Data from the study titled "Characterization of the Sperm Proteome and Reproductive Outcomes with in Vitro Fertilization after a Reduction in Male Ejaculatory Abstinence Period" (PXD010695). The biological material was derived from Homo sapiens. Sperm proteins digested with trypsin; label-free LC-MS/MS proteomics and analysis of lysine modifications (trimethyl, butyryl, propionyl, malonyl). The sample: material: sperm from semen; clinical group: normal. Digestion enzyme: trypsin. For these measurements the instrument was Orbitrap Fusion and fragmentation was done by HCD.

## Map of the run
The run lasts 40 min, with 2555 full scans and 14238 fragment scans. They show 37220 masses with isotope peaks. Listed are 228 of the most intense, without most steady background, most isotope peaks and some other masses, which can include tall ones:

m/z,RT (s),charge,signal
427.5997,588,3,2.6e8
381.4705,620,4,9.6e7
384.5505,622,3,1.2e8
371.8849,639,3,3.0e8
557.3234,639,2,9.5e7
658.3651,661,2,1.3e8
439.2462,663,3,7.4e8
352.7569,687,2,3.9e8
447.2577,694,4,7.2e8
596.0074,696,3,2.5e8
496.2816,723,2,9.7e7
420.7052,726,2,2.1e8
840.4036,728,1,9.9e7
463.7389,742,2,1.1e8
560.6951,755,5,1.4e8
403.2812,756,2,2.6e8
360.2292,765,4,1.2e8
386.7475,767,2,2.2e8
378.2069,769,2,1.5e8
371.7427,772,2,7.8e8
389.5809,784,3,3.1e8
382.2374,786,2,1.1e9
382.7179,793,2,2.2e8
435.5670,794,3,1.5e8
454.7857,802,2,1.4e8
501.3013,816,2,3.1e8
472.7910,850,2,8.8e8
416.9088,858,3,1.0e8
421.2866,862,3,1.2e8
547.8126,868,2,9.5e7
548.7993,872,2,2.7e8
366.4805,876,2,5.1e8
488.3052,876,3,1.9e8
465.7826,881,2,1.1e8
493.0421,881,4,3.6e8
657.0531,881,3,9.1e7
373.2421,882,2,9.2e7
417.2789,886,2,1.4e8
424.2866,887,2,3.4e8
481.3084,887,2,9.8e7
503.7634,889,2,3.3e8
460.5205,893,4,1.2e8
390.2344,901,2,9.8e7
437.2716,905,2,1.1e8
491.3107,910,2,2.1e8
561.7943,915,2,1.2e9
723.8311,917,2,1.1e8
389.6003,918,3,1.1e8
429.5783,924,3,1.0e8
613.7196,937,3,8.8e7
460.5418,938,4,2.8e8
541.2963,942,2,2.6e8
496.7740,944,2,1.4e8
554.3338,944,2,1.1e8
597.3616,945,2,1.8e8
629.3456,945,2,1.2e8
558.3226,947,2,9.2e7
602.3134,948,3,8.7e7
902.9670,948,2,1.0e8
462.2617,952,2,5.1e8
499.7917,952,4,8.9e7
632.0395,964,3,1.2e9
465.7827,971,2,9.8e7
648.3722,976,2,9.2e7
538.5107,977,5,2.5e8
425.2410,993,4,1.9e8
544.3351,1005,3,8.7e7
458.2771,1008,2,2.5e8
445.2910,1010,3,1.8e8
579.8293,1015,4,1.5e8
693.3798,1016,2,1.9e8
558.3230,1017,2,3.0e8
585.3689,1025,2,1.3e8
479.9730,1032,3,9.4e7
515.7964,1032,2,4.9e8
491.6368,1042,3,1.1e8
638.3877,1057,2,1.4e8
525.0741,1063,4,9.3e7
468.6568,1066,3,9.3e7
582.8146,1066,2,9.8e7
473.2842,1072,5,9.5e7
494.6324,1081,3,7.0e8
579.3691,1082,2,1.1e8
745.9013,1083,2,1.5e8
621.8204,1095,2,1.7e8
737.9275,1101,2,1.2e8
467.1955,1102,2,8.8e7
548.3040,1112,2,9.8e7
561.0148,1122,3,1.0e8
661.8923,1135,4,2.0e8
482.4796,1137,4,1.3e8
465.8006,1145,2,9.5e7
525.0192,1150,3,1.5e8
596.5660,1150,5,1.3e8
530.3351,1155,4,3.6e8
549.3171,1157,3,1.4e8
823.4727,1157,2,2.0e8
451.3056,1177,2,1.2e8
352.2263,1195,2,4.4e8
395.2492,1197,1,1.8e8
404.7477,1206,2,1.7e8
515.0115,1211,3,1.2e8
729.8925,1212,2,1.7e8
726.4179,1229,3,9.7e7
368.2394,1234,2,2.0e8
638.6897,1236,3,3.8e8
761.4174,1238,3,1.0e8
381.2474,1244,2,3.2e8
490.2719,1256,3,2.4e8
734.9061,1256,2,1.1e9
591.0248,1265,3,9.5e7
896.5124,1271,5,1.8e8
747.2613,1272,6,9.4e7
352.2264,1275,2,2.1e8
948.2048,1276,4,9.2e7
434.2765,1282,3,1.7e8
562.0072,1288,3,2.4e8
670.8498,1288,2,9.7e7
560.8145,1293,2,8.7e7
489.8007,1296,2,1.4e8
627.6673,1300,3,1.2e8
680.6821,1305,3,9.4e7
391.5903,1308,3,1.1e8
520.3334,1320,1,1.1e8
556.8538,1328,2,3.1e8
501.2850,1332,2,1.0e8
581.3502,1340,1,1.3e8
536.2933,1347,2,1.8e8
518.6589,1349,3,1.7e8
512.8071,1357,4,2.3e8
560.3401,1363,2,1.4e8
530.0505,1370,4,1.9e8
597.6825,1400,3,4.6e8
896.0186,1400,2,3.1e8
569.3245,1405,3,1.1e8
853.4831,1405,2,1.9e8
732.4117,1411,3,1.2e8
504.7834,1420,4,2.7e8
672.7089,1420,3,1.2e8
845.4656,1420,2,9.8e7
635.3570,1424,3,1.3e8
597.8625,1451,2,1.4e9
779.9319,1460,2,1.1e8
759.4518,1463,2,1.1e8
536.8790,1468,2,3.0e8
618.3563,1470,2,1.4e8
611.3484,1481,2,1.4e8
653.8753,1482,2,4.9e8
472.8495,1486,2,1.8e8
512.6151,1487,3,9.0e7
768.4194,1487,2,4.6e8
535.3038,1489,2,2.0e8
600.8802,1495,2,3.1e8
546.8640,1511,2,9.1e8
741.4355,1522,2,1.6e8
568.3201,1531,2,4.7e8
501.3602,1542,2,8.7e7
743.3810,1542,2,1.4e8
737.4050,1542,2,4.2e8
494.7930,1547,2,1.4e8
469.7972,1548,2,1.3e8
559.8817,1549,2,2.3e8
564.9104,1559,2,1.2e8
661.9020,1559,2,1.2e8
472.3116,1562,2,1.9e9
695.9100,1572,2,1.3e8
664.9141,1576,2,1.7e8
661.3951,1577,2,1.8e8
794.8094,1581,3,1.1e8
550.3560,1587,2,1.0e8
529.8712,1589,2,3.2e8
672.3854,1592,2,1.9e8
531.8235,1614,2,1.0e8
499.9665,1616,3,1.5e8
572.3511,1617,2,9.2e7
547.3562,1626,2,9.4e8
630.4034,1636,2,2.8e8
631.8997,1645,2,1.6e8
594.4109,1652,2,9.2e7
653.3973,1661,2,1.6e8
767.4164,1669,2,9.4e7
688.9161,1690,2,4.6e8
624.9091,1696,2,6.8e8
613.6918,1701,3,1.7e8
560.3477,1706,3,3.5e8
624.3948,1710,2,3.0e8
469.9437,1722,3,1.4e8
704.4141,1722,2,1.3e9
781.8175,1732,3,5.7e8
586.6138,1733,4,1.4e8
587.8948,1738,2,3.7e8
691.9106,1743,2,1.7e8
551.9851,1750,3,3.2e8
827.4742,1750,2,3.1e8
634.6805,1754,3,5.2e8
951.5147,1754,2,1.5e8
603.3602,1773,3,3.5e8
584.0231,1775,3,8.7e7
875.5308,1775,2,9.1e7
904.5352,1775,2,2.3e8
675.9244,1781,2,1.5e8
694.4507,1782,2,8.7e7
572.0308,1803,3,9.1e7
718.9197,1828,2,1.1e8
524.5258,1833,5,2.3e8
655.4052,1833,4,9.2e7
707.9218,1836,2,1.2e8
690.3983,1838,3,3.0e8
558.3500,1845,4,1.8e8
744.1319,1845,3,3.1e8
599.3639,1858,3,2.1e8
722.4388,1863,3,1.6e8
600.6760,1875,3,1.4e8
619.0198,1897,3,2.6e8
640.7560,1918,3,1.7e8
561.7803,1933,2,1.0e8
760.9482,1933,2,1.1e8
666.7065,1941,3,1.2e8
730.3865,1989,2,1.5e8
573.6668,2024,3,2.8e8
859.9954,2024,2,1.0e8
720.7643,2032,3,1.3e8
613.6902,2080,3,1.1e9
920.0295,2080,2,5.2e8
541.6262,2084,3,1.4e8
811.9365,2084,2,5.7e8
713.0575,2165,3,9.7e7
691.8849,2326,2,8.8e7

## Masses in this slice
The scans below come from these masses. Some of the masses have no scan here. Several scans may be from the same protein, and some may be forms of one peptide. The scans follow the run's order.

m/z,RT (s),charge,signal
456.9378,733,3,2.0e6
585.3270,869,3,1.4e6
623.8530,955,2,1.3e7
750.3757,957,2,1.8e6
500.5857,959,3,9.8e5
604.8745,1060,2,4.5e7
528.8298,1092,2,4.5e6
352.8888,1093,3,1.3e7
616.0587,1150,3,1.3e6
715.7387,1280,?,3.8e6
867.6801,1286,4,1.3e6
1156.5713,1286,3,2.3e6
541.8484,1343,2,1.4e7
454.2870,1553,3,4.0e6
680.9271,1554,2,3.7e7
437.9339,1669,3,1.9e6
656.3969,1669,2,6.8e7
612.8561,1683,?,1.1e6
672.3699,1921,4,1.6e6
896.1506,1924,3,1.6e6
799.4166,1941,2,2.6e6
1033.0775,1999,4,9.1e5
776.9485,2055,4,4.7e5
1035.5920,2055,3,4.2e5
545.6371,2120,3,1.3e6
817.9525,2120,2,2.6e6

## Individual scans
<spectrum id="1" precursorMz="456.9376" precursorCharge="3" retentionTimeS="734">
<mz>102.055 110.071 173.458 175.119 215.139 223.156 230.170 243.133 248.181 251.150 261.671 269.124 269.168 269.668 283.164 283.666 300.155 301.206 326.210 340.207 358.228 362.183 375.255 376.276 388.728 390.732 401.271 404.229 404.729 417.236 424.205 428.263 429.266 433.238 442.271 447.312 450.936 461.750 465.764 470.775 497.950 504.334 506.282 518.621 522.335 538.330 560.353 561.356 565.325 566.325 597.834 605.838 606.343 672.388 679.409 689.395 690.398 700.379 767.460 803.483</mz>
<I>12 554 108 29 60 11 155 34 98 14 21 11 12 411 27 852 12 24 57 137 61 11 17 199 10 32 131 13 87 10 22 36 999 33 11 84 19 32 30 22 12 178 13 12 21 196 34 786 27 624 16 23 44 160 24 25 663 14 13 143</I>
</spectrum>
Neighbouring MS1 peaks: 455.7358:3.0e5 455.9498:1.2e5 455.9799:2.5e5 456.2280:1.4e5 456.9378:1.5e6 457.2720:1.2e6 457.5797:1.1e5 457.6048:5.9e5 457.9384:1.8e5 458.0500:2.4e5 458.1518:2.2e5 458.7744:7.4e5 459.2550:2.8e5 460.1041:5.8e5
Peak labels: 376.276 [y1 +K(+229.16)] | 447.312 [y2 +A] | 504.334 [y3 +G] | 561.356 [y4 +G] | 690.398 [y5 +Q(+0.98)] | 803.483 [y6 +L] | 470.775 [y7++ +H] | 301.206 [b1 +(+229.16)-A] | 358.228 [b2 +G] | 429.266 [b3 +A] | 566.325 [b4 +H] | 283.666 [b4++] | 679.409 [b5 +L] | 340.207 [b5++] | 404.729 [b6++ +Q(+0.98)] | 433.238 [b7++ +G] | 461.750 [b8++ +G] | 401.271 [a3] | 538.330 [a4] | 450.936 [parent-H2O+++] | 215.139 [internal LQ(+0.98)-CO] | 223.156 [internal HL-CO] | 243.133 [internal LQ(+0.98)] | 251.150 [internal HL] | 300.155 [internal LQ(+0.98)G] | 110.071 [imm(H)] | 230.170 [cleaved tag]
Putative peptide: (+229.16)-AGAHLQ(+0.98)GGAK(+229.16)
Assignment confidence: very high, 99%
Not ruled out: none found

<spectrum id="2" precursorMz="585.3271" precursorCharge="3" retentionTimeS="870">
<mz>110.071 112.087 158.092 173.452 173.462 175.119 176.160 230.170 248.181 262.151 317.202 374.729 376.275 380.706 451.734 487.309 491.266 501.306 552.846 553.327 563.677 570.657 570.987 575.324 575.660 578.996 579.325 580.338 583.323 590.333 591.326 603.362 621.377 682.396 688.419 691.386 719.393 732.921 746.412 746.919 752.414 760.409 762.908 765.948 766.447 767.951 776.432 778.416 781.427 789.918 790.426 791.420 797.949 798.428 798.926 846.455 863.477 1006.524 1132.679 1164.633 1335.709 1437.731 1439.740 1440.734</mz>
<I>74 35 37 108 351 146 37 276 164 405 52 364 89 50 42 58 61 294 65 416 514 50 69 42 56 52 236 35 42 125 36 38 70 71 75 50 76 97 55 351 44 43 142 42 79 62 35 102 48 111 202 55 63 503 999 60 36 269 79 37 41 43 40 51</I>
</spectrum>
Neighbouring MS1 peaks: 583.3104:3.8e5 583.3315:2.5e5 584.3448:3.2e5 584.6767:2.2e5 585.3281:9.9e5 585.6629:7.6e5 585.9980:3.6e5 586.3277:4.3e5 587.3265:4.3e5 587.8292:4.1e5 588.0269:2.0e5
Peak labels: 175.119 [y1 +R] | 262.151 [y2 +S] | 374.729 [y4++ +K(+229.16)E] | 863.477 [y5 +D] | 1164.633 [y8 +TSI] | 719.393 [y11++ +SSV] | 317.202 [b1 +(+229.16)-S] | 491.266 [b3 +SS] | 590.333 [b4 +V] | 691.386 [b5 +T] | 778.416 [b6 +S] | 1006.524 [b8 +ID] | 682.396 [b9++ +K(+229.16)] | 746.919 [b10++ +E] | 790.426 [b11++ +S] | 158.092 [y1-NH3] | 846.455 [y5-NH3] | 760.409 [b6-H2O] | 781.427 [b11-H2O++] | 579.325 [parent-H2O+++] | 112.087 [imm(R-NH3)] | 230.170 [cleaved tag]
Putative peptide: (+229.16)-SSSVTSIDK(+229.16)ESR
Assignment confidence: very high, 99%
Not ruled out: none found

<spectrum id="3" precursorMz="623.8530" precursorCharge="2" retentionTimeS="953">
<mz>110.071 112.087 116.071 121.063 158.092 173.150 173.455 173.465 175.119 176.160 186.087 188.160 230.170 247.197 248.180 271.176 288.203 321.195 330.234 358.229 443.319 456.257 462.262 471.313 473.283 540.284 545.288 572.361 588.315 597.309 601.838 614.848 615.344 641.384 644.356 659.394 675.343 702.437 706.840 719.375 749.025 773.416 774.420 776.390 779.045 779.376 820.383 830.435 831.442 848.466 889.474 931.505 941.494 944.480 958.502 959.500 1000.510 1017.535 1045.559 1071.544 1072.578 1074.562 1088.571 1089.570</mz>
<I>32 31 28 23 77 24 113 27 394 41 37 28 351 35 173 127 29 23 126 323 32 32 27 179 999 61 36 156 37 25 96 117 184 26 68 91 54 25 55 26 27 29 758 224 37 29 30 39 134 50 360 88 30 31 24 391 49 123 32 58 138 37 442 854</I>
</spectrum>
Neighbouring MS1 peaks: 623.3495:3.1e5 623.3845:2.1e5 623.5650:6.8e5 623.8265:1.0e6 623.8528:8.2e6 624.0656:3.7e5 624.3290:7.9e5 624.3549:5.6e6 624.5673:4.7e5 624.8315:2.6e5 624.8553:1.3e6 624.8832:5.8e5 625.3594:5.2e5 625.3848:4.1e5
Peak labels: 175.119 [y1 +R] | 288.203 [y2 +L] | 473.283 [y4 +GQ] | 588.315 [y5 +D] | 675.343 [y6 +S] | 776.390 [y7 +T] | 889.474 [y8 +L] | 358.229 [b1 +(+229.16)-Q] | 471.313 [b2 +L] | 572.361 [b3 +T] | 659.394 [b4 +S] | 774.420 [b5 +D] | 831.442 [b6 +G] | 959.500 [b7 +Q] | 1072.578 [b8 +L] | 158.092 [y1-NH3] | 271.176 [y2-NH3] | 456.257 [y4-NH3] | 641.384 [b4-H2O] | 941.494 [b7-H2O] | 330.234 [a1] | 443.319 [a2] | 931.505 [a7] | 614.848 [parent-H2O++] | 615.344 [parent-NH3++] | 186.087 [internal GQ] | 112.087 [imm(R-NH3)] | 230.170 [cleaved tag]
Putative peptide: (+229.16)-QLTSDGQLR
Assignment confidence: very high, 99%
Not ruled out: none found

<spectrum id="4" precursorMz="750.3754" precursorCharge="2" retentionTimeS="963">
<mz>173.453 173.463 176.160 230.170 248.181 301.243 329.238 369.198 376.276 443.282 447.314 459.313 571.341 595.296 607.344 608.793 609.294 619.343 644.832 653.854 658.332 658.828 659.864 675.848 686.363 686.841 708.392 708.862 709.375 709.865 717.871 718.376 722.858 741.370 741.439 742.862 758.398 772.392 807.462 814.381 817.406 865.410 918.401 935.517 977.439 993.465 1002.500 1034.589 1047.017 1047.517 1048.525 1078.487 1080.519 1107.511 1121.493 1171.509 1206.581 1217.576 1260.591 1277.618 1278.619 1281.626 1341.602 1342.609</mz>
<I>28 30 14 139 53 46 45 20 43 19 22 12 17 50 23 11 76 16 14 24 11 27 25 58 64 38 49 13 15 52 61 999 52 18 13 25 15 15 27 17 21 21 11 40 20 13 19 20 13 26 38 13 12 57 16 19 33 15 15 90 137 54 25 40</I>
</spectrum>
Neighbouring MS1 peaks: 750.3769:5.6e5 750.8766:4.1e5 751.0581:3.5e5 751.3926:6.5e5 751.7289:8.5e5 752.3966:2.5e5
Peak labels: 376.276 [y1 +K(+229.16)] | 814.381 [y4 +MC(+57.02)M(+15.99)] | 1171.509 [y7 +NQD] | 329.238 [b1 +(+229.16)-V] | 443.282 [b2 +N] | 571.341 [b3 +Q] | 686.363 [b4 +D] | 817.406 [b5 +M] | 977.439 [b6 +C(+57.02)] | 459.313 [y2-CH4SO] | 619.343 [y3-CH4SO] | 865.410 [y5-CH4SO] | 993.465 [y6-CH4SO] | 1107.511 [y7-CH4SO] | 301.243 [a1] | 718.376 [parent-CH4SO++] | 741.370 [parent-H2O++] | 230.170 [cleaved tag]
Putative peptide: (+229.16)-VNQDMC(+57.02)M(+15.99)K(+229.16)
Assignment confidence: high, 90%
Not ruled out: none found

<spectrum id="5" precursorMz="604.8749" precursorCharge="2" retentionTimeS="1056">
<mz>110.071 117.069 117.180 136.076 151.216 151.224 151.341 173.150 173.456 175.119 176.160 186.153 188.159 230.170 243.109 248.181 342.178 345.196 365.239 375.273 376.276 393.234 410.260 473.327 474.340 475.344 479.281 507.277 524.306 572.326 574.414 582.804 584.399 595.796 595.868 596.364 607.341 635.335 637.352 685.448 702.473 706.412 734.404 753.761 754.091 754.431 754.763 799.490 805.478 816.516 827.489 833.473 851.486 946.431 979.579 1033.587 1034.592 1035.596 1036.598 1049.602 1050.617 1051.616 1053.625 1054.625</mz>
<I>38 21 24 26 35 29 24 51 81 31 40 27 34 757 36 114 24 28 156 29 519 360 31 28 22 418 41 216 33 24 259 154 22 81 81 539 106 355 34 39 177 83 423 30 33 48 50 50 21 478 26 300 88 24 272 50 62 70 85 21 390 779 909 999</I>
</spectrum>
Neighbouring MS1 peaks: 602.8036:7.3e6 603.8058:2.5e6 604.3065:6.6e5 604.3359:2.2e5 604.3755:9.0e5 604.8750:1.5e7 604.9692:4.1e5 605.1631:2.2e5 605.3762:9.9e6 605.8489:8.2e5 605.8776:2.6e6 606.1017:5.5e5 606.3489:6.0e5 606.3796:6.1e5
Peak labels: -
Putative peptide: unassigned

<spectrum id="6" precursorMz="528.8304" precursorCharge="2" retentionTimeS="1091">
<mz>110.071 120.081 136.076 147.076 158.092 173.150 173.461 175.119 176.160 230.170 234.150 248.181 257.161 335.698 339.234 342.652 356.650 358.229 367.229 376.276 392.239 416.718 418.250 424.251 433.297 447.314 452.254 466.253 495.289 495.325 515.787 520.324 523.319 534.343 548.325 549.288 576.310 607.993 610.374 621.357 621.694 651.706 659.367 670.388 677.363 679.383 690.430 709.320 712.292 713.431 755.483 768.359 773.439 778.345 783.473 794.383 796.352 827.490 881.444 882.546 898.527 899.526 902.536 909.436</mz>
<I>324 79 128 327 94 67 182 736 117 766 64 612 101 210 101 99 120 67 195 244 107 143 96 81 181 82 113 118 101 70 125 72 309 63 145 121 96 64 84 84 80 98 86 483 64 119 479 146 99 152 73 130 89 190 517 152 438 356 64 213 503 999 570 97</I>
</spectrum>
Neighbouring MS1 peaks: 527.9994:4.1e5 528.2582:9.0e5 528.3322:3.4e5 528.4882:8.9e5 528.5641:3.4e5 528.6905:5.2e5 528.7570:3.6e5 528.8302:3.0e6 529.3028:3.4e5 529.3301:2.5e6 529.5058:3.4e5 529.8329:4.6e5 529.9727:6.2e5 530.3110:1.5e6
Peak labels: 175.119 [y1 +R] | 534.343 [y4 +FLV] | 690.430 [y6 +GV] | 367.229 [b1 +(+229.16)-H] | 424.251 [b2 +G] | 523.319 [b3 +V] | 670.388 [b4 +F] | 335.698 [b4++] | 783.473 [b5 +L] | 392.239 [b5++] | 882.546 [b6 +V] | 158.092 [y1-NH3] | 257.161 [y2-NH3] | 339.234 [a1] | 495.325 [a3] | 755.483 [a5] | 110.071 [imm(H)] | 120.081 [imm(F)] | 230.170 [cleaved tag]
Putative peptide: (+229.16)-HGVFLVR
Assignment confidence: very high, 98%
Not ruled out: none found

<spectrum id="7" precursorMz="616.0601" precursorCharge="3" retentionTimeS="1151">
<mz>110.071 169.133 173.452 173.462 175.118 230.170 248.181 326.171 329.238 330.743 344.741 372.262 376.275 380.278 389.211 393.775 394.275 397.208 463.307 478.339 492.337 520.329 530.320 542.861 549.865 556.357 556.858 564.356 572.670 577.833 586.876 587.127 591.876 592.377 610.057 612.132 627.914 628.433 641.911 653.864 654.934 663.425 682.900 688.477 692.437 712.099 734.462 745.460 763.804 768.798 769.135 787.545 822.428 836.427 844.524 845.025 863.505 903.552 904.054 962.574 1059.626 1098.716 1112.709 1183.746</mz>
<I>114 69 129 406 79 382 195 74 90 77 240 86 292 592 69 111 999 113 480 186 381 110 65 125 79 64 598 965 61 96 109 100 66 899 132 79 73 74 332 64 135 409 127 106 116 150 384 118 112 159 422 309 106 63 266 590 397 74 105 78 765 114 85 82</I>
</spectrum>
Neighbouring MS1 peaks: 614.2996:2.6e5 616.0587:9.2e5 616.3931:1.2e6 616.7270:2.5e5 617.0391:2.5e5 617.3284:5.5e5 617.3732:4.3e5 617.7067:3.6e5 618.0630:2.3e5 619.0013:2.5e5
Peak labels: 376.275 [y1 +K(+229.16)] | 463.307 [y2 +S] | 564.356 [y3 +T] | 663.425 [y4 +V] | 734.462 [y5 +A] | 863.505 [y6 +E] | 962.574 [y7 +V] | 1059.626 [y8 +P] | 530.320 [y8++] | 688.477 [b2 +(+229.16)-K(+229.16)T] | 344.741 [b2++] | 787.545 [b3 +V] | 394.275 [b3++] | 492.337 [b5++ +PV] | 1112.709 [b6 +E] | 556.858 [b6++] | 1183.746 [b7 +A] | 592.377 [b7++] | 641.911 [b8++ +V] | 692.437 [b9++ +T] | 610.057 [parent-H2O+++] | 326.171 [internal PVE] | 397.208 [internal PVEA] | 230.170 [cleaved tag]
Putative peptide: (+229.16)-K(+229.16)TVPVEAVTSK(+229.16)
Assignment confidence: very high, 99%
Not ruled out: none found

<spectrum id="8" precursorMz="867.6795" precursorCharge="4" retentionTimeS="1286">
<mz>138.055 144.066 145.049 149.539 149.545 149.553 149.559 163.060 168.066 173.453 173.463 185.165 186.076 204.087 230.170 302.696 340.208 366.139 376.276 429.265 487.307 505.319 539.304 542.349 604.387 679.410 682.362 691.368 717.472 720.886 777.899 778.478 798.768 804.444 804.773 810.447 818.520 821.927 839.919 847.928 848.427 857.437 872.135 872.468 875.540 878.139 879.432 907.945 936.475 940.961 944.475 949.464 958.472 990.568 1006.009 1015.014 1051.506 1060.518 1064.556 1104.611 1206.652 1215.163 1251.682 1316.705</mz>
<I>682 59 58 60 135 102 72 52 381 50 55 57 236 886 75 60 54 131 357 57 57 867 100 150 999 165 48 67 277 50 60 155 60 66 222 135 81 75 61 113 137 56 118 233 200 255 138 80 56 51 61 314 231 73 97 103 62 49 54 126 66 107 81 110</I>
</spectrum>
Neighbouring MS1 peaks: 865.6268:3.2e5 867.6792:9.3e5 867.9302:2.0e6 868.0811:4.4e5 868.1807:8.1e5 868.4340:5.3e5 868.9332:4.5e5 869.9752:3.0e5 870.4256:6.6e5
Peak labels: 376.276 [y1 +K(+229.16)] | 505.319 [y2 +E] | 604.387 [y3 +V] | 302.696 [y3++] | 717.472 [y4 +I] | 818.520 [y5 +T] | 875.540 [y6 +G] | 990.568 [y7 +D] | 1104.611 [y8 +N] | 1251.682 [y9 +F] | 691.368 [y17+++] | 429.265 [b2 +(+229.16)-QA] | 542.349 [b3 +I] | 679.410 [b4 +H] | 340.208 [b4++] | 778.478 [b5 +V] | 539.304 [b8++ +GNQ] | 777.899 [b12++] | 487.307 [y2-H2O] | 847.928 [b14-H2O++] | 848.427 [b14-NH3++] | 138.055 [HexNAc fragment oxonium] | 144.066 [HexNAc fragment oxonium] | 168.066 [HexNAc-2H2O oxonium] | 186.076 [HexNAc-H2O oxonium] | 204.087 [HexNAc oxonium] | 366.139 [HexHexNAc oxonium] | 810.447 [Y0+++] | 878.139 [Y1+++] | 1215.163 [Y0++] | 1316.705 [Y1++] | 230.170 [cleaved tag]
Putative peptide: (+229.16)-QAIHVGNQTFNDGTIVEK(+229.16) carrying about 1038 Da of N-glycan of unsettled composition
Assignment confidence: high, 90%
Not ruled out: none found

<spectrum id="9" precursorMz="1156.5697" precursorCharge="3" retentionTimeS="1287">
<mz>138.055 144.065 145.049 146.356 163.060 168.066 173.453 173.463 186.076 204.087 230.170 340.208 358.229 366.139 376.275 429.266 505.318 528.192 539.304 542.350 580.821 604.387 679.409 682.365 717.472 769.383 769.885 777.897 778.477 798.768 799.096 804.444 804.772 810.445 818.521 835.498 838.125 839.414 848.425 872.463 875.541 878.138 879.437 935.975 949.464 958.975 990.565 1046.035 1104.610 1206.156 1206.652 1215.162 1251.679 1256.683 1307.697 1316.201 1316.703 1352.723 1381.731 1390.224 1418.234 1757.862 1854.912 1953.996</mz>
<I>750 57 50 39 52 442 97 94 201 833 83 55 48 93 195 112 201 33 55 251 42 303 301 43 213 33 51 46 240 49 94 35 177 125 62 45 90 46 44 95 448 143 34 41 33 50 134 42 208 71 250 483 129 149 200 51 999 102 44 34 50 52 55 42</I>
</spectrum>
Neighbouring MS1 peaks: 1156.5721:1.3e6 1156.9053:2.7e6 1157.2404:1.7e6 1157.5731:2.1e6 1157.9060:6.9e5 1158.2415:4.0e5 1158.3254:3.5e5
Peak labels: 376.275 [y1 +K(+229.16)] | 505.318 [y2 +E] | 604.387 [y3 +V] | 717.472 [y4 +I] | 818.521 [y5 +T] | 875.541 [y6 +G] | 990.565 [y7 +D] | 1104.610 [y8 +N] | 1251.679 [y9 +F] | 1352.723 [y10 +T] | 358.229 [b1 +(+229.16)-Q] | 429.266 [b2 +A] | 542.350 [b3 +I] | 679.409 [b4 +H] | 340.208 [b4++] | 778.477 [b5 +V] | 835.498 [b6 +G] | 539.304 [b8++ +NQ] | 777.897 [b12++] | 935.975 [y15-NH3++] | 580.821 [b9-H2O++] | 1307.697 [b10-H2O] | 769.383 [b12-NH3++] | 848.425 [b14-NH3++] | 138.055 [HexNAc fragment oxonium] | 144.065 [HexNAc fragment oxonium] | 168.066 [HexNAc-2H2O oxonium] | 186.076 [HexNAc-H2O oxonium] | 204.087 [HexNAc oxonium] | 366.139 [HexHexNAc oxonium] | 528.192 [Hex2HexNAc oxonium] | 810.445 [Y0+++] | 878.138 [Y1+++] | 1215.162 [Y0++] | 1316.703 [Y1++] | 1418.234 [Y2++] | 230.170 [cleaved tag] | 769.885 [b12-NH3++ isotope]
Putative peptide: (+229.16)-QAIHVGNQTFNDGTIVEK(+229.16) carrying about 1038 Da of N-glycan of unsettled composition
Assignment confidence: high, 90%
Not ruled out: none found

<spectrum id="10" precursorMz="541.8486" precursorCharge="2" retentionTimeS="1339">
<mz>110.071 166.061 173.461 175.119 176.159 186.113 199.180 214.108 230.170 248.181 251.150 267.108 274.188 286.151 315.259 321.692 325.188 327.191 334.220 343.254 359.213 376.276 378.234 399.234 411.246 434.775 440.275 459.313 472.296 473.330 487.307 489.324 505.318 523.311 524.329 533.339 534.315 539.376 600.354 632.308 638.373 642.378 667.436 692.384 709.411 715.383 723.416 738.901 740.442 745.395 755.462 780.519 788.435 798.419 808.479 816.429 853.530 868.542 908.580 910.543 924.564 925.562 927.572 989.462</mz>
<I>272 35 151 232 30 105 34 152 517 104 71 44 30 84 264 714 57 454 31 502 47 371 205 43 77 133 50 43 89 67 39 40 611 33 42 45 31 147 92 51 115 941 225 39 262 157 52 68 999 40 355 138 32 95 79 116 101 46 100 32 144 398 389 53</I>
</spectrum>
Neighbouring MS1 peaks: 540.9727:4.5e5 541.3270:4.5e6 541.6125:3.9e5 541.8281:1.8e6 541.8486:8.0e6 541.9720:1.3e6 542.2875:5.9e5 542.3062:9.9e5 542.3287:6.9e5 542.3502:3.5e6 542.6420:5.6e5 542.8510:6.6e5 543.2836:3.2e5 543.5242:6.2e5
Peak labels: 175.119 [y1 +R] | 740.442 [y6] | 343.254 [b1 +(+229.16)-L] | 539.376 [b3 +PV] | 667.436 [b4 +Q] | 780.519 [b5 +L] | 908.580 [b6 +Q] | 286.151 [y2-NH3] | 399.234 [y3-NH3] | 723.416 [y6-NH3] | 315.259 [a1] | 533.339 [parent-NH3++] | 325.188 [internal PVQ] | 230.170 [cleaved tag]
Putative peptide: (+229.16)-LPVQLQR
Assignment confidence: high, 90%
Not ruled out: none found

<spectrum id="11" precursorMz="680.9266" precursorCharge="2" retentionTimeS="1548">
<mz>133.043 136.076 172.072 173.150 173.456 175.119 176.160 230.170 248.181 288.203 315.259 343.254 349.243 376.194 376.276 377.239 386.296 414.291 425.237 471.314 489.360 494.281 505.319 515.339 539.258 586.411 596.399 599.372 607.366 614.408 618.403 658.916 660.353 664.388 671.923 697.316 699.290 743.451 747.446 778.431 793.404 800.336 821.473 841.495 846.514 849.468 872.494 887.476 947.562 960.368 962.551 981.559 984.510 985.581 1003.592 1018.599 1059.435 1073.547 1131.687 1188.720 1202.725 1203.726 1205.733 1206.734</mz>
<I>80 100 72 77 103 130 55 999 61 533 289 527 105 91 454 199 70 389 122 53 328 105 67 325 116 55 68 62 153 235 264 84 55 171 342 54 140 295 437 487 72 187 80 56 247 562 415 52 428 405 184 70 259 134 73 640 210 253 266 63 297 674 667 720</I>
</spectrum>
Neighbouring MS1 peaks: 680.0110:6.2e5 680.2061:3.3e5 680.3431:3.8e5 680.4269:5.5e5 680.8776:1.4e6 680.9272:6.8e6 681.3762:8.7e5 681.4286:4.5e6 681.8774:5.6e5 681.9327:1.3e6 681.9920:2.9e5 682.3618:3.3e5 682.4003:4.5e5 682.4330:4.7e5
Peak labels: 376.276 [y1 +K(+229.16)] | 489.360 [y2 +L] | 618.403 [y3 +E] | 747.446 [y4 +E] | 846.514 [y5 +V] | 947.562 [y6 +T] | 1018.599 [y7 +A] | 343.254 [b1 +(+229.16)-L] | 414.291 [b2 +A] | 515.339 [b3 +T] | 614.408 [b4 +V] | 743.451 [b5 +E] | 872.494 [b6 +E] | 985.581 [b7 +L] | 596.399 [b4-H2O] | 315.259 [a1] | 386.296 [a2] | 586.411 [a4] | 671.923 [parent-H2O++] | 230.170 [cleaved tag]
Putative peptide: (+229.16)-LATVEELK(+229.16)
Assignment confidence: very high, 99%
Not ruled out: none found

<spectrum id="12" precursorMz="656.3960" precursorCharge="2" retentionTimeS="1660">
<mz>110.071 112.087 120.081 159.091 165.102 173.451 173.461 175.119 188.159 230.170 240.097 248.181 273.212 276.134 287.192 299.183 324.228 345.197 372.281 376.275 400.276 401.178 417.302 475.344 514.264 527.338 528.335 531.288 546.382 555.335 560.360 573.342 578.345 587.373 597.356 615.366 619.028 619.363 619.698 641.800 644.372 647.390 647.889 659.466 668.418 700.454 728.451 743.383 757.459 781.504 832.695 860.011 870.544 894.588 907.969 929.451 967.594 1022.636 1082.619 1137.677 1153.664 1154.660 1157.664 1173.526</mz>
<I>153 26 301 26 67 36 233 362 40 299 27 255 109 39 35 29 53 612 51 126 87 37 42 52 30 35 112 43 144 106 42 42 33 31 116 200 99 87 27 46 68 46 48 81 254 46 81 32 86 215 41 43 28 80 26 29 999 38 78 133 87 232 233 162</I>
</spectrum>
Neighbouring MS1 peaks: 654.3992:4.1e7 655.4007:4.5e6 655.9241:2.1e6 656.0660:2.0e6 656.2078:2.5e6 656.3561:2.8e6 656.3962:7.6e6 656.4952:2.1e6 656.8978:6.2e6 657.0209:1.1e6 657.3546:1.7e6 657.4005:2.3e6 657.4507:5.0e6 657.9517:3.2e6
Peak labels: 175.119 [y1 +R] | 531.288 [y4 +LQD] | 644.372 [y5 +I] | 757.459 [y6 +I] | 870.544 [y7 +I] | 967.594 [y8 +P] | 345.197 [b1 +(+229.16)-D] | 555.335 [b3 +PI] | 668.418 [b4 +I] | 781.504 [b5 +I] | 894.588 [b6 +L] | 1022.636 [b7 +Q] | 1137.677 [b8 +D] | 401.178 [y3-NH3] | 514.264 [y4-NH3] | 527.338 [a3] | 647.390 [parent-H2O++] | 647.889 [parent-NH3++] | 324.228 [internal PII] | 112.087 [imm(R-NH3)] | 230.170 [cleaved tag]
Putative peptide: (+229.16)-DPIIILQDR
Assignment confidence: very high, 99%
Not ruled out: none found

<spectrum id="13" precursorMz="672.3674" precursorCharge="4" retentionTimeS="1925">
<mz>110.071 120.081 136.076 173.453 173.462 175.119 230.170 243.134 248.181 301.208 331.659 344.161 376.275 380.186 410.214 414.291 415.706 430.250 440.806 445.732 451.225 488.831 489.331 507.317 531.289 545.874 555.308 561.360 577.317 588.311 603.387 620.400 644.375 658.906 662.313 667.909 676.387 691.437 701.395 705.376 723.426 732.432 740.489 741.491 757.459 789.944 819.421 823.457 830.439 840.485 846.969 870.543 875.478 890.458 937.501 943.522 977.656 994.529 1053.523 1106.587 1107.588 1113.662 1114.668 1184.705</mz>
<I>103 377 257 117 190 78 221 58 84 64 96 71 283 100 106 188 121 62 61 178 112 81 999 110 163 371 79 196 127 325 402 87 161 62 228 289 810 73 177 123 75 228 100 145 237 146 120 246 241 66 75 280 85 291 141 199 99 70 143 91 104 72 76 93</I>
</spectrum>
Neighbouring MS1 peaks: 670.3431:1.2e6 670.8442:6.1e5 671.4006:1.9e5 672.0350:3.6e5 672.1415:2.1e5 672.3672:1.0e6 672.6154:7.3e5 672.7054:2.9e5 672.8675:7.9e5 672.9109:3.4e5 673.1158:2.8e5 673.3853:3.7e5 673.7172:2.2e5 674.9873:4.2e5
Peak labels: 376.275 [y1 +K(+229.16)] | 440.806 [y3++ +FK(+229.16)] | 977.656 [y4 +P] | 489.331 [y4++] | 545.874 [y5++ +L] | 603.387 [y6++ +D] | 667.909 [y7++ +E] | 732.432 [y8++ +E] | 789.944 [y9++ +D] | 846.969 [y10++ +N] | 875.478 [y11++ +G] | 301.208 [b1 +(+229.16)-A] | 414.291 [b2 +L] | 561.360 [b3 +F] | 676.387 [b4 +D] | 823.457 [b5 +F] | 937.501 [b6 +N] | 994.529 [b7 +G] | 658.906 [y7-H2O++] | 723.426 [y8-H2O++] | 120.081 [imm(F)] | 230.170 [cleaved tag]
Putative peptide: (+229.16)-ALFDFNGNDEEDLPFK(+229.16)K(+229.16)
Assignment confidence: very high, 99%
Not ruled out: none found

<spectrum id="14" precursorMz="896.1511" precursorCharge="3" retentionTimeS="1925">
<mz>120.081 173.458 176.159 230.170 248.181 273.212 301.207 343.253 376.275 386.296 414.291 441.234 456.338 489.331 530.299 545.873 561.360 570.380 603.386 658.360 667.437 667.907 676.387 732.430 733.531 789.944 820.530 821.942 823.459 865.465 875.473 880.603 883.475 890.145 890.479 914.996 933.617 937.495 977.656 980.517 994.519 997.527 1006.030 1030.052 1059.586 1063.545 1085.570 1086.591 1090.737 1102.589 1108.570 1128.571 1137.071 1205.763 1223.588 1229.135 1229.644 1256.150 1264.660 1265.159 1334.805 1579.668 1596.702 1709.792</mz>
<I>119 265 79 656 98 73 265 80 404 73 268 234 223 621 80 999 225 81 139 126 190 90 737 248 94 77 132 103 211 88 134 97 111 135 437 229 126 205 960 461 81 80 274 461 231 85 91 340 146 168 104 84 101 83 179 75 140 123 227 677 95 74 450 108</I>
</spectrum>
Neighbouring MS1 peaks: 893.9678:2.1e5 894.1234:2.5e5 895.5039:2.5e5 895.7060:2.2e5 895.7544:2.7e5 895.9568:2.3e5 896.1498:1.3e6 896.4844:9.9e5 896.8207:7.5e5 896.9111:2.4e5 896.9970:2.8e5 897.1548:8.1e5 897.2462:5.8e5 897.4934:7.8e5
Same neutral mass as scan 13, at another charge and at about the same time. The peaks in common include scan 13's y4, y4++, y5++, y6++, y7++, y8++, y9++ and y11++.
Peak labels: 376.275 [y1 +K(+229.16)] | 733.531 [y2 +K(+229.16)] | 880.603 [y3 +F] | 977.656 [y4 +P] | 489.331 [y4++] | 1090.737 [y5 +L] | 545.873 [y5++] | 1205.763 [y6 +D] | 603.386 [y6++] | 1334.805 [y7 +E] | 667.907 [y7++] | 732.430 [y8++ +E] | 789.944 [y9++ +D] | 875.473 [y11++ +GN] | 1006.030 [y13++ +FN] | 1063.545 [y14++ +D] | 1137.071 [y15++ +F] | 301.207 [b1 +(+229.16)-A] | 414.291 [b2 +L] | 561.360 [b3 +F] | 676.387 [b4 +D] | 823.459 [b5 +F] | 937.495 [b6 +N] | 994.519 [b7 +G] | 1108.570 [b8 +N] | 1223.588 [b9 +D] | 1596.702 [b12 +EED] | 1709.792 [b13 +L] | 1128.571 [y15-NH3++] | 1579.668 [b12-NH3] | 273.212 [a1] | 386.296 [a2] | 890.145 [parent-H2O+++] | 890.479 [parent-NH3+++] | 120.081 [imm(F)] | 230.170 [cleaved tag]
Putative peptide: (+229.16)-ALFDFNGNDEEDLPFK(+229.16)K(+229.16)
Assignment confidence: very high, 99%
Not ruled out: none found

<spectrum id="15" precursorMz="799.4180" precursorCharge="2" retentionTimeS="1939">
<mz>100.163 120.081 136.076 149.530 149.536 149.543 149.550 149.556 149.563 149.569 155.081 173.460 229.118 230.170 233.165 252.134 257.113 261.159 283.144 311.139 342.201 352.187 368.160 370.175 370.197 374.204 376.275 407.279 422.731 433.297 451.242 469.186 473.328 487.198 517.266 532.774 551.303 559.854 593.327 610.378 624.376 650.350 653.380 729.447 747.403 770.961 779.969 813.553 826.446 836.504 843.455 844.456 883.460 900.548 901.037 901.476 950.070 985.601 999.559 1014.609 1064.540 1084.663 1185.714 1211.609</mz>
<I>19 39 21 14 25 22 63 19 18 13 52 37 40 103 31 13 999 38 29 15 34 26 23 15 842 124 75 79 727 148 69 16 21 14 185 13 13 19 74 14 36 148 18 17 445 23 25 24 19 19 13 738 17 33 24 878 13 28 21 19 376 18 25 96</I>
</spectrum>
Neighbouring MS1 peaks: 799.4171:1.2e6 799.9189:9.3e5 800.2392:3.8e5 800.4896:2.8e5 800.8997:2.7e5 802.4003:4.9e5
Peak labels: -
Putative peptide: unassigned

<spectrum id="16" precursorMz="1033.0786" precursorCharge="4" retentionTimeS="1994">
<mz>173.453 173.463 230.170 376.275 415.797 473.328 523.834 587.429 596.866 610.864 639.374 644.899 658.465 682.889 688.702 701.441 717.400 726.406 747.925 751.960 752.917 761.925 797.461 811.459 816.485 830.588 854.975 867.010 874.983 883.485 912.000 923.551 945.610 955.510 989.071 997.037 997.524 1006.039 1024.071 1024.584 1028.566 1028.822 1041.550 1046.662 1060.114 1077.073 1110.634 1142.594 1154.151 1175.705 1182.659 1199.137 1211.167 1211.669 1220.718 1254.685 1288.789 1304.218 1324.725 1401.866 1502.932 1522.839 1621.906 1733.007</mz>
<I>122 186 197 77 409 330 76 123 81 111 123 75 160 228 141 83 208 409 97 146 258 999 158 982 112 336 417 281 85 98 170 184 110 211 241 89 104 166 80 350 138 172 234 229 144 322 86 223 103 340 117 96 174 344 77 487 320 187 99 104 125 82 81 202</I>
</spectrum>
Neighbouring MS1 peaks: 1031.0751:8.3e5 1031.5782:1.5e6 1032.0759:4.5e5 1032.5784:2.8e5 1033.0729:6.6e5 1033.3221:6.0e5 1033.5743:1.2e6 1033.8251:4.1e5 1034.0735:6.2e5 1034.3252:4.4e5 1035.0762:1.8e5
Peak labels: 376.275 [y1 +K(+229.16)] | 473.328 [y2 +P] | 830.588 [y3 +K(+229.16)] | 415.797 [y3++] | 945.610 [y4 +D] | 1046.662 [y5 +T] | 523.834 [y5++] | 1175.705 [y6 +E] | 1288.789 [y7 +I] | 644.899 [y7++] | 1401.866 [y8 +I] | 701.441 [y8++] | 1502.932 [y9 +T] | 751.960 [y9++] | 816.485 [y10++ +E] | 1733.007 [y11 +T] | 867.010 [y11++] | 923.551 [y12++ +I] | 989.071 [y13++ +M] | 1024.584 [y14++ +A] | 1060.114 [y15++ +A] | 1110.634 [y16++ +T] | 1154.151 [y17++ +S] | 1182.659 [y18++ +G] | 1211.167 [y19++ +G] | 1254.685 [y20++ +S] | 1304.218 [y21++ +V] | 587.429 [b1 +(+229.16)-K(+229.16)] | 658.465 [b2 +A] | 1220.718 [b8] | 610.864 [b8++] | 639.374 [b9++ +G] | 682.889 [b10++ +S] | 726.406 [b11++ +S] | 1522.839 [b12 +A] | 761.925 [b12++] | 1621.906 [b13 +V] | 811.459 [b13++] | 854.975 [b14++ +S] | 883.485 [b15++ +G] | 912.000 [b16++ +G] | 955.510 [b17++ +S] | 1006.039 [b18++ +T] | 1041.550 [b19++ +A] | 1077.073 [b20++ +A] | 1142.594 [b21++ +M] | 1199.137 [b22++ +I] | 717.400 [b11-H2O++] | 752.917 [b12-H2O++] | 997.037 [b18-H2O++] | 997.524 [b18-NH3++] | 1028.566 [parent-H2O++++] | 1028.822 [parent-NH3++++] | 230.170 [cleaved tag] | 1211.669 [y19++ isotope]
Putative peptide: (+229.16)-K(+229.16)APGFGGFGSSAVSGGSTAAMITETIIETDK(+229.16)PK(+229.16)
Assignment confidence: high, 90%
Not ruled out: none found

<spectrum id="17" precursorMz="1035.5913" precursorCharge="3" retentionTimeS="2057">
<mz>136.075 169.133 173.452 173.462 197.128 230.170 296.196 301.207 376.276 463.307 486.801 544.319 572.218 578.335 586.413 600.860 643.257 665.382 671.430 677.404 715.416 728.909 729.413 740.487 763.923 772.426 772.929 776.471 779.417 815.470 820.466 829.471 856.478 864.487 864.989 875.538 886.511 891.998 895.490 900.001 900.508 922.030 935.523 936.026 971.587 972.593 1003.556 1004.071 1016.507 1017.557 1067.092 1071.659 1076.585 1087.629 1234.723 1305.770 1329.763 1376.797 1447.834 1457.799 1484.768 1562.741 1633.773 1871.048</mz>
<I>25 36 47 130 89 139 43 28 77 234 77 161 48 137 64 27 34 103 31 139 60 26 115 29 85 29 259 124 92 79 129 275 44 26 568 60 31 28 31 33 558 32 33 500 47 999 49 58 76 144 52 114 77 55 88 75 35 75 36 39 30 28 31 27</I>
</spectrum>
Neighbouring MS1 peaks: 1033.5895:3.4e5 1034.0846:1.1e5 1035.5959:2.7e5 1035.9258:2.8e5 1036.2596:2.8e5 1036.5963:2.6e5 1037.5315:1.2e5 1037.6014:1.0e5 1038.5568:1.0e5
Peak labels: 376.276 [y1 +K(+229.16)] | 463.307 [y2 +S] | 578.335 [y3 +D] | 677.404 [y4 +V] | 776.471 [y5 +V] | 875.538 [y6 +V] | 1071.659 [y8 +VP] | 1234.723 [y9 +Y] | 1305.770 [y10 +A] | 1376.797 [y11 +A] | 1447.834 [y12 +A] | 935.523 [y21+++] | 301.207 [b1 +(+229.16)-A] | 972.593 [b4 +WK(+229.16)Q] | 486.801 [b4++] | 1087.629 [b5 +D] | 544.319 [b5++] | 600.860 [b6++ +L] | 1329.763 [b7 +E] | 665.382 [b7++] | 729.413 [b8++ +Q] | 772.929 [b9++ +S] | 829.471 [b10++ +L] | 864.989 [b11++ +A] | 900.508 [b12++ +A] | 1871.048 [b13 +A] | 936.026 [b13++] | 1017.557 [b14++ +Y] | 1067.092 [b15++ +V] | 715.416 [y12-H2O++] | 815.470 [y14-H2O++] | 763.923 [b9-H2O++] | 820.466 [b10-H2O++] | 856.478 [b11-NH3++] | 891.998 [b12-NH3++] | 169.133 [internal VP-CO] | 197.128 [internal VP] | 296.196 [internal VPV] | 136.075 [imm(Y)] | 230.170 [cleaved tag]
Putative peptide: (+229.16)-AWK(+229.16)QDLEQSLAAAYVPVVVDSK(+229.16)
Assignment confidence: very high, 99%
Not ruled out: none found

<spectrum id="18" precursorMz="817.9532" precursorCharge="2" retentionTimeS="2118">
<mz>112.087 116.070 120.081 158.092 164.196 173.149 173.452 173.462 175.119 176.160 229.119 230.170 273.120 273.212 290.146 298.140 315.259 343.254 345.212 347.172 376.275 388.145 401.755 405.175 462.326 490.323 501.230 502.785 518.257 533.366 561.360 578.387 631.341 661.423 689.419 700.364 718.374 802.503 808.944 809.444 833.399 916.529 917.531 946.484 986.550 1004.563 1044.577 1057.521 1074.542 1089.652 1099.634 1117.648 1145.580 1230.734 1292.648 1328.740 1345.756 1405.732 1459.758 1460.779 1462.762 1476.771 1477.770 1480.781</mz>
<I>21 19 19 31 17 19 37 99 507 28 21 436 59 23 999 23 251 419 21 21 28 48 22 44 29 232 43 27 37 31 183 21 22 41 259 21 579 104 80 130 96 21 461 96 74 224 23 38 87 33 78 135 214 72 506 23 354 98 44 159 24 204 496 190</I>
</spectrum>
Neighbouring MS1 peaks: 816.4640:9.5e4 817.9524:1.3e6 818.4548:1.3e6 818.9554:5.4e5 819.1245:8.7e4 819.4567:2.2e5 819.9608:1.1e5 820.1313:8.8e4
Peak labels: 175.119 [y1 +R] | 290.146 [y2 +D] | 405.175 [y3 +D] | 518.257 [y4 +I] | 631.341 [y5 +I] | 718.374 [y6 +S] | 833.399 [y7 +D] | 946.484 [y8 +L] | 1074.542 [y9 +Q] | 1145.580 [y10 +A] | 1292.648 [y11 +F] | 343.254 [b1 +(+229.16)-I] | 490.323 [b2 +F] | 561.360 [b3 +A] | 689.419 [b4 +Q] | 802.503 [b5 +L] | 917.531 [b6 +D] | 1004.563 [b7 +S] | 1117.648 [b8 +I] | 1230.734 [b9 +I] | 1345.756 [b10 +D] | 1460.779 [b11 +D] | 158.092 [y1-NH3] | 273.120 [y2-NH3] | 388.145 [y3-NH3] | 501.230 [y4-NH3] | 700.364 [y6-H2O] | 1057.521 [y9-NH3] | 986.550 [b7-H2O] | 1099.634 [b8-H2O] | 1328.740 [b10-NH3] | 315.259 [a1] | 462.326 [a2] | 533.366 [a3] | 661.423 [a4] | 1089.652 [a8] | 808.944 [parent-H2O++] | 809.444 [parent-NH3++] | 229.119 [internal LD] | 347.172 [internal FAQ] | 112.087 [imm(R-NH3)] | 120.081 [imm(F)] | 230.170 [cleaved tag]
Putative peptide: (+229.16)-IFAQLDSIIDDR
Assignment confidence: very high, 99%
Not ruled out: none found

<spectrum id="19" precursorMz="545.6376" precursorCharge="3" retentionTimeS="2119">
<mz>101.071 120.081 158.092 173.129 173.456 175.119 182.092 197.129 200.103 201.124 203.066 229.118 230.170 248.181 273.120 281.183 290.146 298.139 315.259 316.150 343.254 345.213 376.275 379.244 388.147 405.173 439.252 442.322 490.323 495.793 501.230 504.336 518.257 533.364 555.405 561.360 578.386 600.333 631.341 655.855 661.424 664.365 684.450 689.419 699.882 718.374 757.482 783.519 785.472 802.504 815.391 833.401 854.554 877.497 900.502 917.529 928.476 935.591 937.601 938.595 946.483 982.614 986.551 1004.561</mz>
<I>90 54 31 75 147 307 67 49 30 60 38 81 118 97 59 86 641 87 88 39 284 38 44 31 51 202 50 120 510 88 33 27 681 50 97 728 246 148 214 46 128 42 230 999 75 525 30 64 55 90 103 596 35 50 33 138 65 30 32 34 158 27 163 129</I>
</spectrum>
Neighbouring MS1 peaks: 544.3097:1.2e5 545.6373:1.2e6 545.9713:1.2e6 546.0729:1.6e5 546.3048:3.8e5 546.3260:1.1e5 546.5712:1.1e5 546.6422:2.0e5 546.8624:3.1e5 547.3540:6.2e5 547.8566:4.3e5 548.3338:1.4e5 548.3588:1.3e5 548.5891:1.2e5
The same neutral mass as scan 18, in a different charge state and at about the same time. Shared peaks include scan 18's y1, y2, y3, y4, y5, y6, y7 and y8.
Peak labels: 175.119 [y1 +R] | 290.146 [y2 +D] | 405.173 [y3 +D] | 518.257 [y4 +I] | 631.341 [y5 +I] | 718.374 [y6 +S] | 833.401 [y7 +D] | 946.483 [y8 +L] | 343.254 [b1 +(+229.16)-I] | 490.323 [b2 +F] | 561.360 [b3 +A] | 689.419 [b4 +Q] | 802.504 [b5 +L] | 917.529 [b6 +D] | 1004.561 [b7 +S] | 158.092 [y1-NH3] | 273.120 [y2-NH3] | 388.147 [y3-NH3] | 501.230 [y4-NH3] | 815.391 [y7-H2O] | 928.476 [y8-H2O] | 785.472 [b5-NH3] | 900.502 [b6-NH3] | 986.551 [b7-H2O] | 315.259 [a1] | 533.364 [a3] | 661.424 [a4] | 173.129 [internal SI-CO] | 200.103 [internal AQ] | 201.124 [internal SI] | 203.066 [internal DS] | 229.118 [internal LD] | 298.139 [internal LDS-H2O] | 316.150 [internal LDS] | 101.071 [imm(Q)] | 120.081 [imm(F)] | 230.170 [cleaved tag]
Putative peptide: (+229.16)-IFAQLDSIIDDR
Assignment confidence: very high, 99%
Not ruled out: none found

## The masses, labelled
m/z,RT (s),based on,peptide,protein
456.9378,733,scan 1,(+229.16)-AGAHLQ(+0.98)GGAK(+229.16),GAPDH
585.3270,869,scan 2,(+229.16)-SSSVTSIDK(+229.16)ESR,STXBP5
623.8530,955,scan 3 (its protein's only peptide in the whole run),(+229.16)-QLTSDGQLR,ENOSF1 (rests on one peptide)
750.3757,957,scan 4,(+229.16)-VNQDMC(+57.02)M(+15.99)K(+229.16),CRYL1
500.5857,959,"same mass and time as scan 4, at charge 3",(+229.16)-VNQDMC(+57.02)M(+15.99)K(+229.16),CRYL1
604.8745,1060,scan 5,unassigned,-
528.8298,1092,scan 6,(+229.16)-HGVFLVR,CRK (or a close relative)
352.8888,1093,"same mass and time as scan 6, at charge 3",(+229.16)-HGVFLVR,CRK (or a close relative)
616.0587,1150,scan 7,(+229.16)-K(+229.16)TVPVEAVTSK(+229.16),CTTN
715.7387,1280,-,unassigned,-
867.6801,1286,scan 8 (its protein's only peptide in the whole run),"(+229.16)-QAIHVGNQTFNDGTIVEK(+229.16) with an N-glycan of about 1038 Da, composition not settled",CPVL (rests on one peptide)
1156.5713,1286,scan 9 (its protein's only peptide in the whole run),(+229.16)-QAIHVGNQTFNDGTIVEK(+229.16) carrying about 1038 Da of N-glycan of unsettled composition,CPVL (rests on one peptide)
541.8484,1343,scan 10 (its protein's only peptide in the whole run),(+229.16)-LPVQLQR,STOM (or a close relative) (rests on one peptide)
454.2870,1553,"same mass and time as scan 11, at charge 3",(+229.16)-LATVEELK(+229.16),PDHA2
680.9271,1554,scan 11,(+229.16)-LATVEELK(+229.16),PDHA2
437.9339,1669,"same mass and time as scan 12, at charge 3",(+229.16)-DPIIILQDR,PDHA2
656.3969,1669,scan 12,(+229.16)-DPIIILQDR,PDHA2
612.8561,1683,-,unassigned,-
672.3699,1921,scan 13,(+229.16)-ALFDFNGNDEEDLPFK(+229.16)K(+229.16),CRK
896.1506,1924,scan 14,(+229.16)-ALFDFNGNDEEDLPFK(+229.16)K(+229.16),CRK
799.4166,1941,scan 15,unassigned,-
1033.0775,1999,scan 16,(+229.16)-K(+229.16)APGFGGFGSSAVSGGSTAAMITETIIETDK(+229.16)PK(+229.16),ARCN1
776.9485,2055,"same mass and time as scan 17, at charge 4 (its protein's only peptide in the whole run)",(+229.16)-AWK(+229.16)QDLEQSLAAAYVPVVVDSK(+229.16),CIMIP3 (rests on one peptide)
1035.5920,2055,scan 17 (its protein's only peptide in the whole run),(+229.16)-AWK(+229.16)QDLEQSLAAAYVPVVVDSK(+229.16),CIMIP3 (rests on one peptide)
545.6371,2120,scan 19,(+229.16)-IFAQLDSIIDDR,CRYL1
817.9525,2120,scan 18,(+229.16)-IFAQLDSIIDDR,CRYL1

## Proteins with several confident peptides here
- Scans 4, 18 and 19: 2 peptides of Lambda-crystallin homolog (CRYL1, Q9Y2S2). These scans cover residues 105-116 and 280-287 of its 319 residues.
- Scans 6, 13 and 14: 2 peptides of Adapter molecule crk (CRK, P46108). These scans cover residues 32-38 and 139-155 of its 304 residues. 1 of the peptides could also come from a close relative.
- Scans 11 and 12: 2 peptides of Pyruvate dehydrogenase E1 component subunit alpha, testis-specific form, mitochondrial (PDHA2, P29803). These scans cover residues 313-321 and 327-334 of its 388 residues.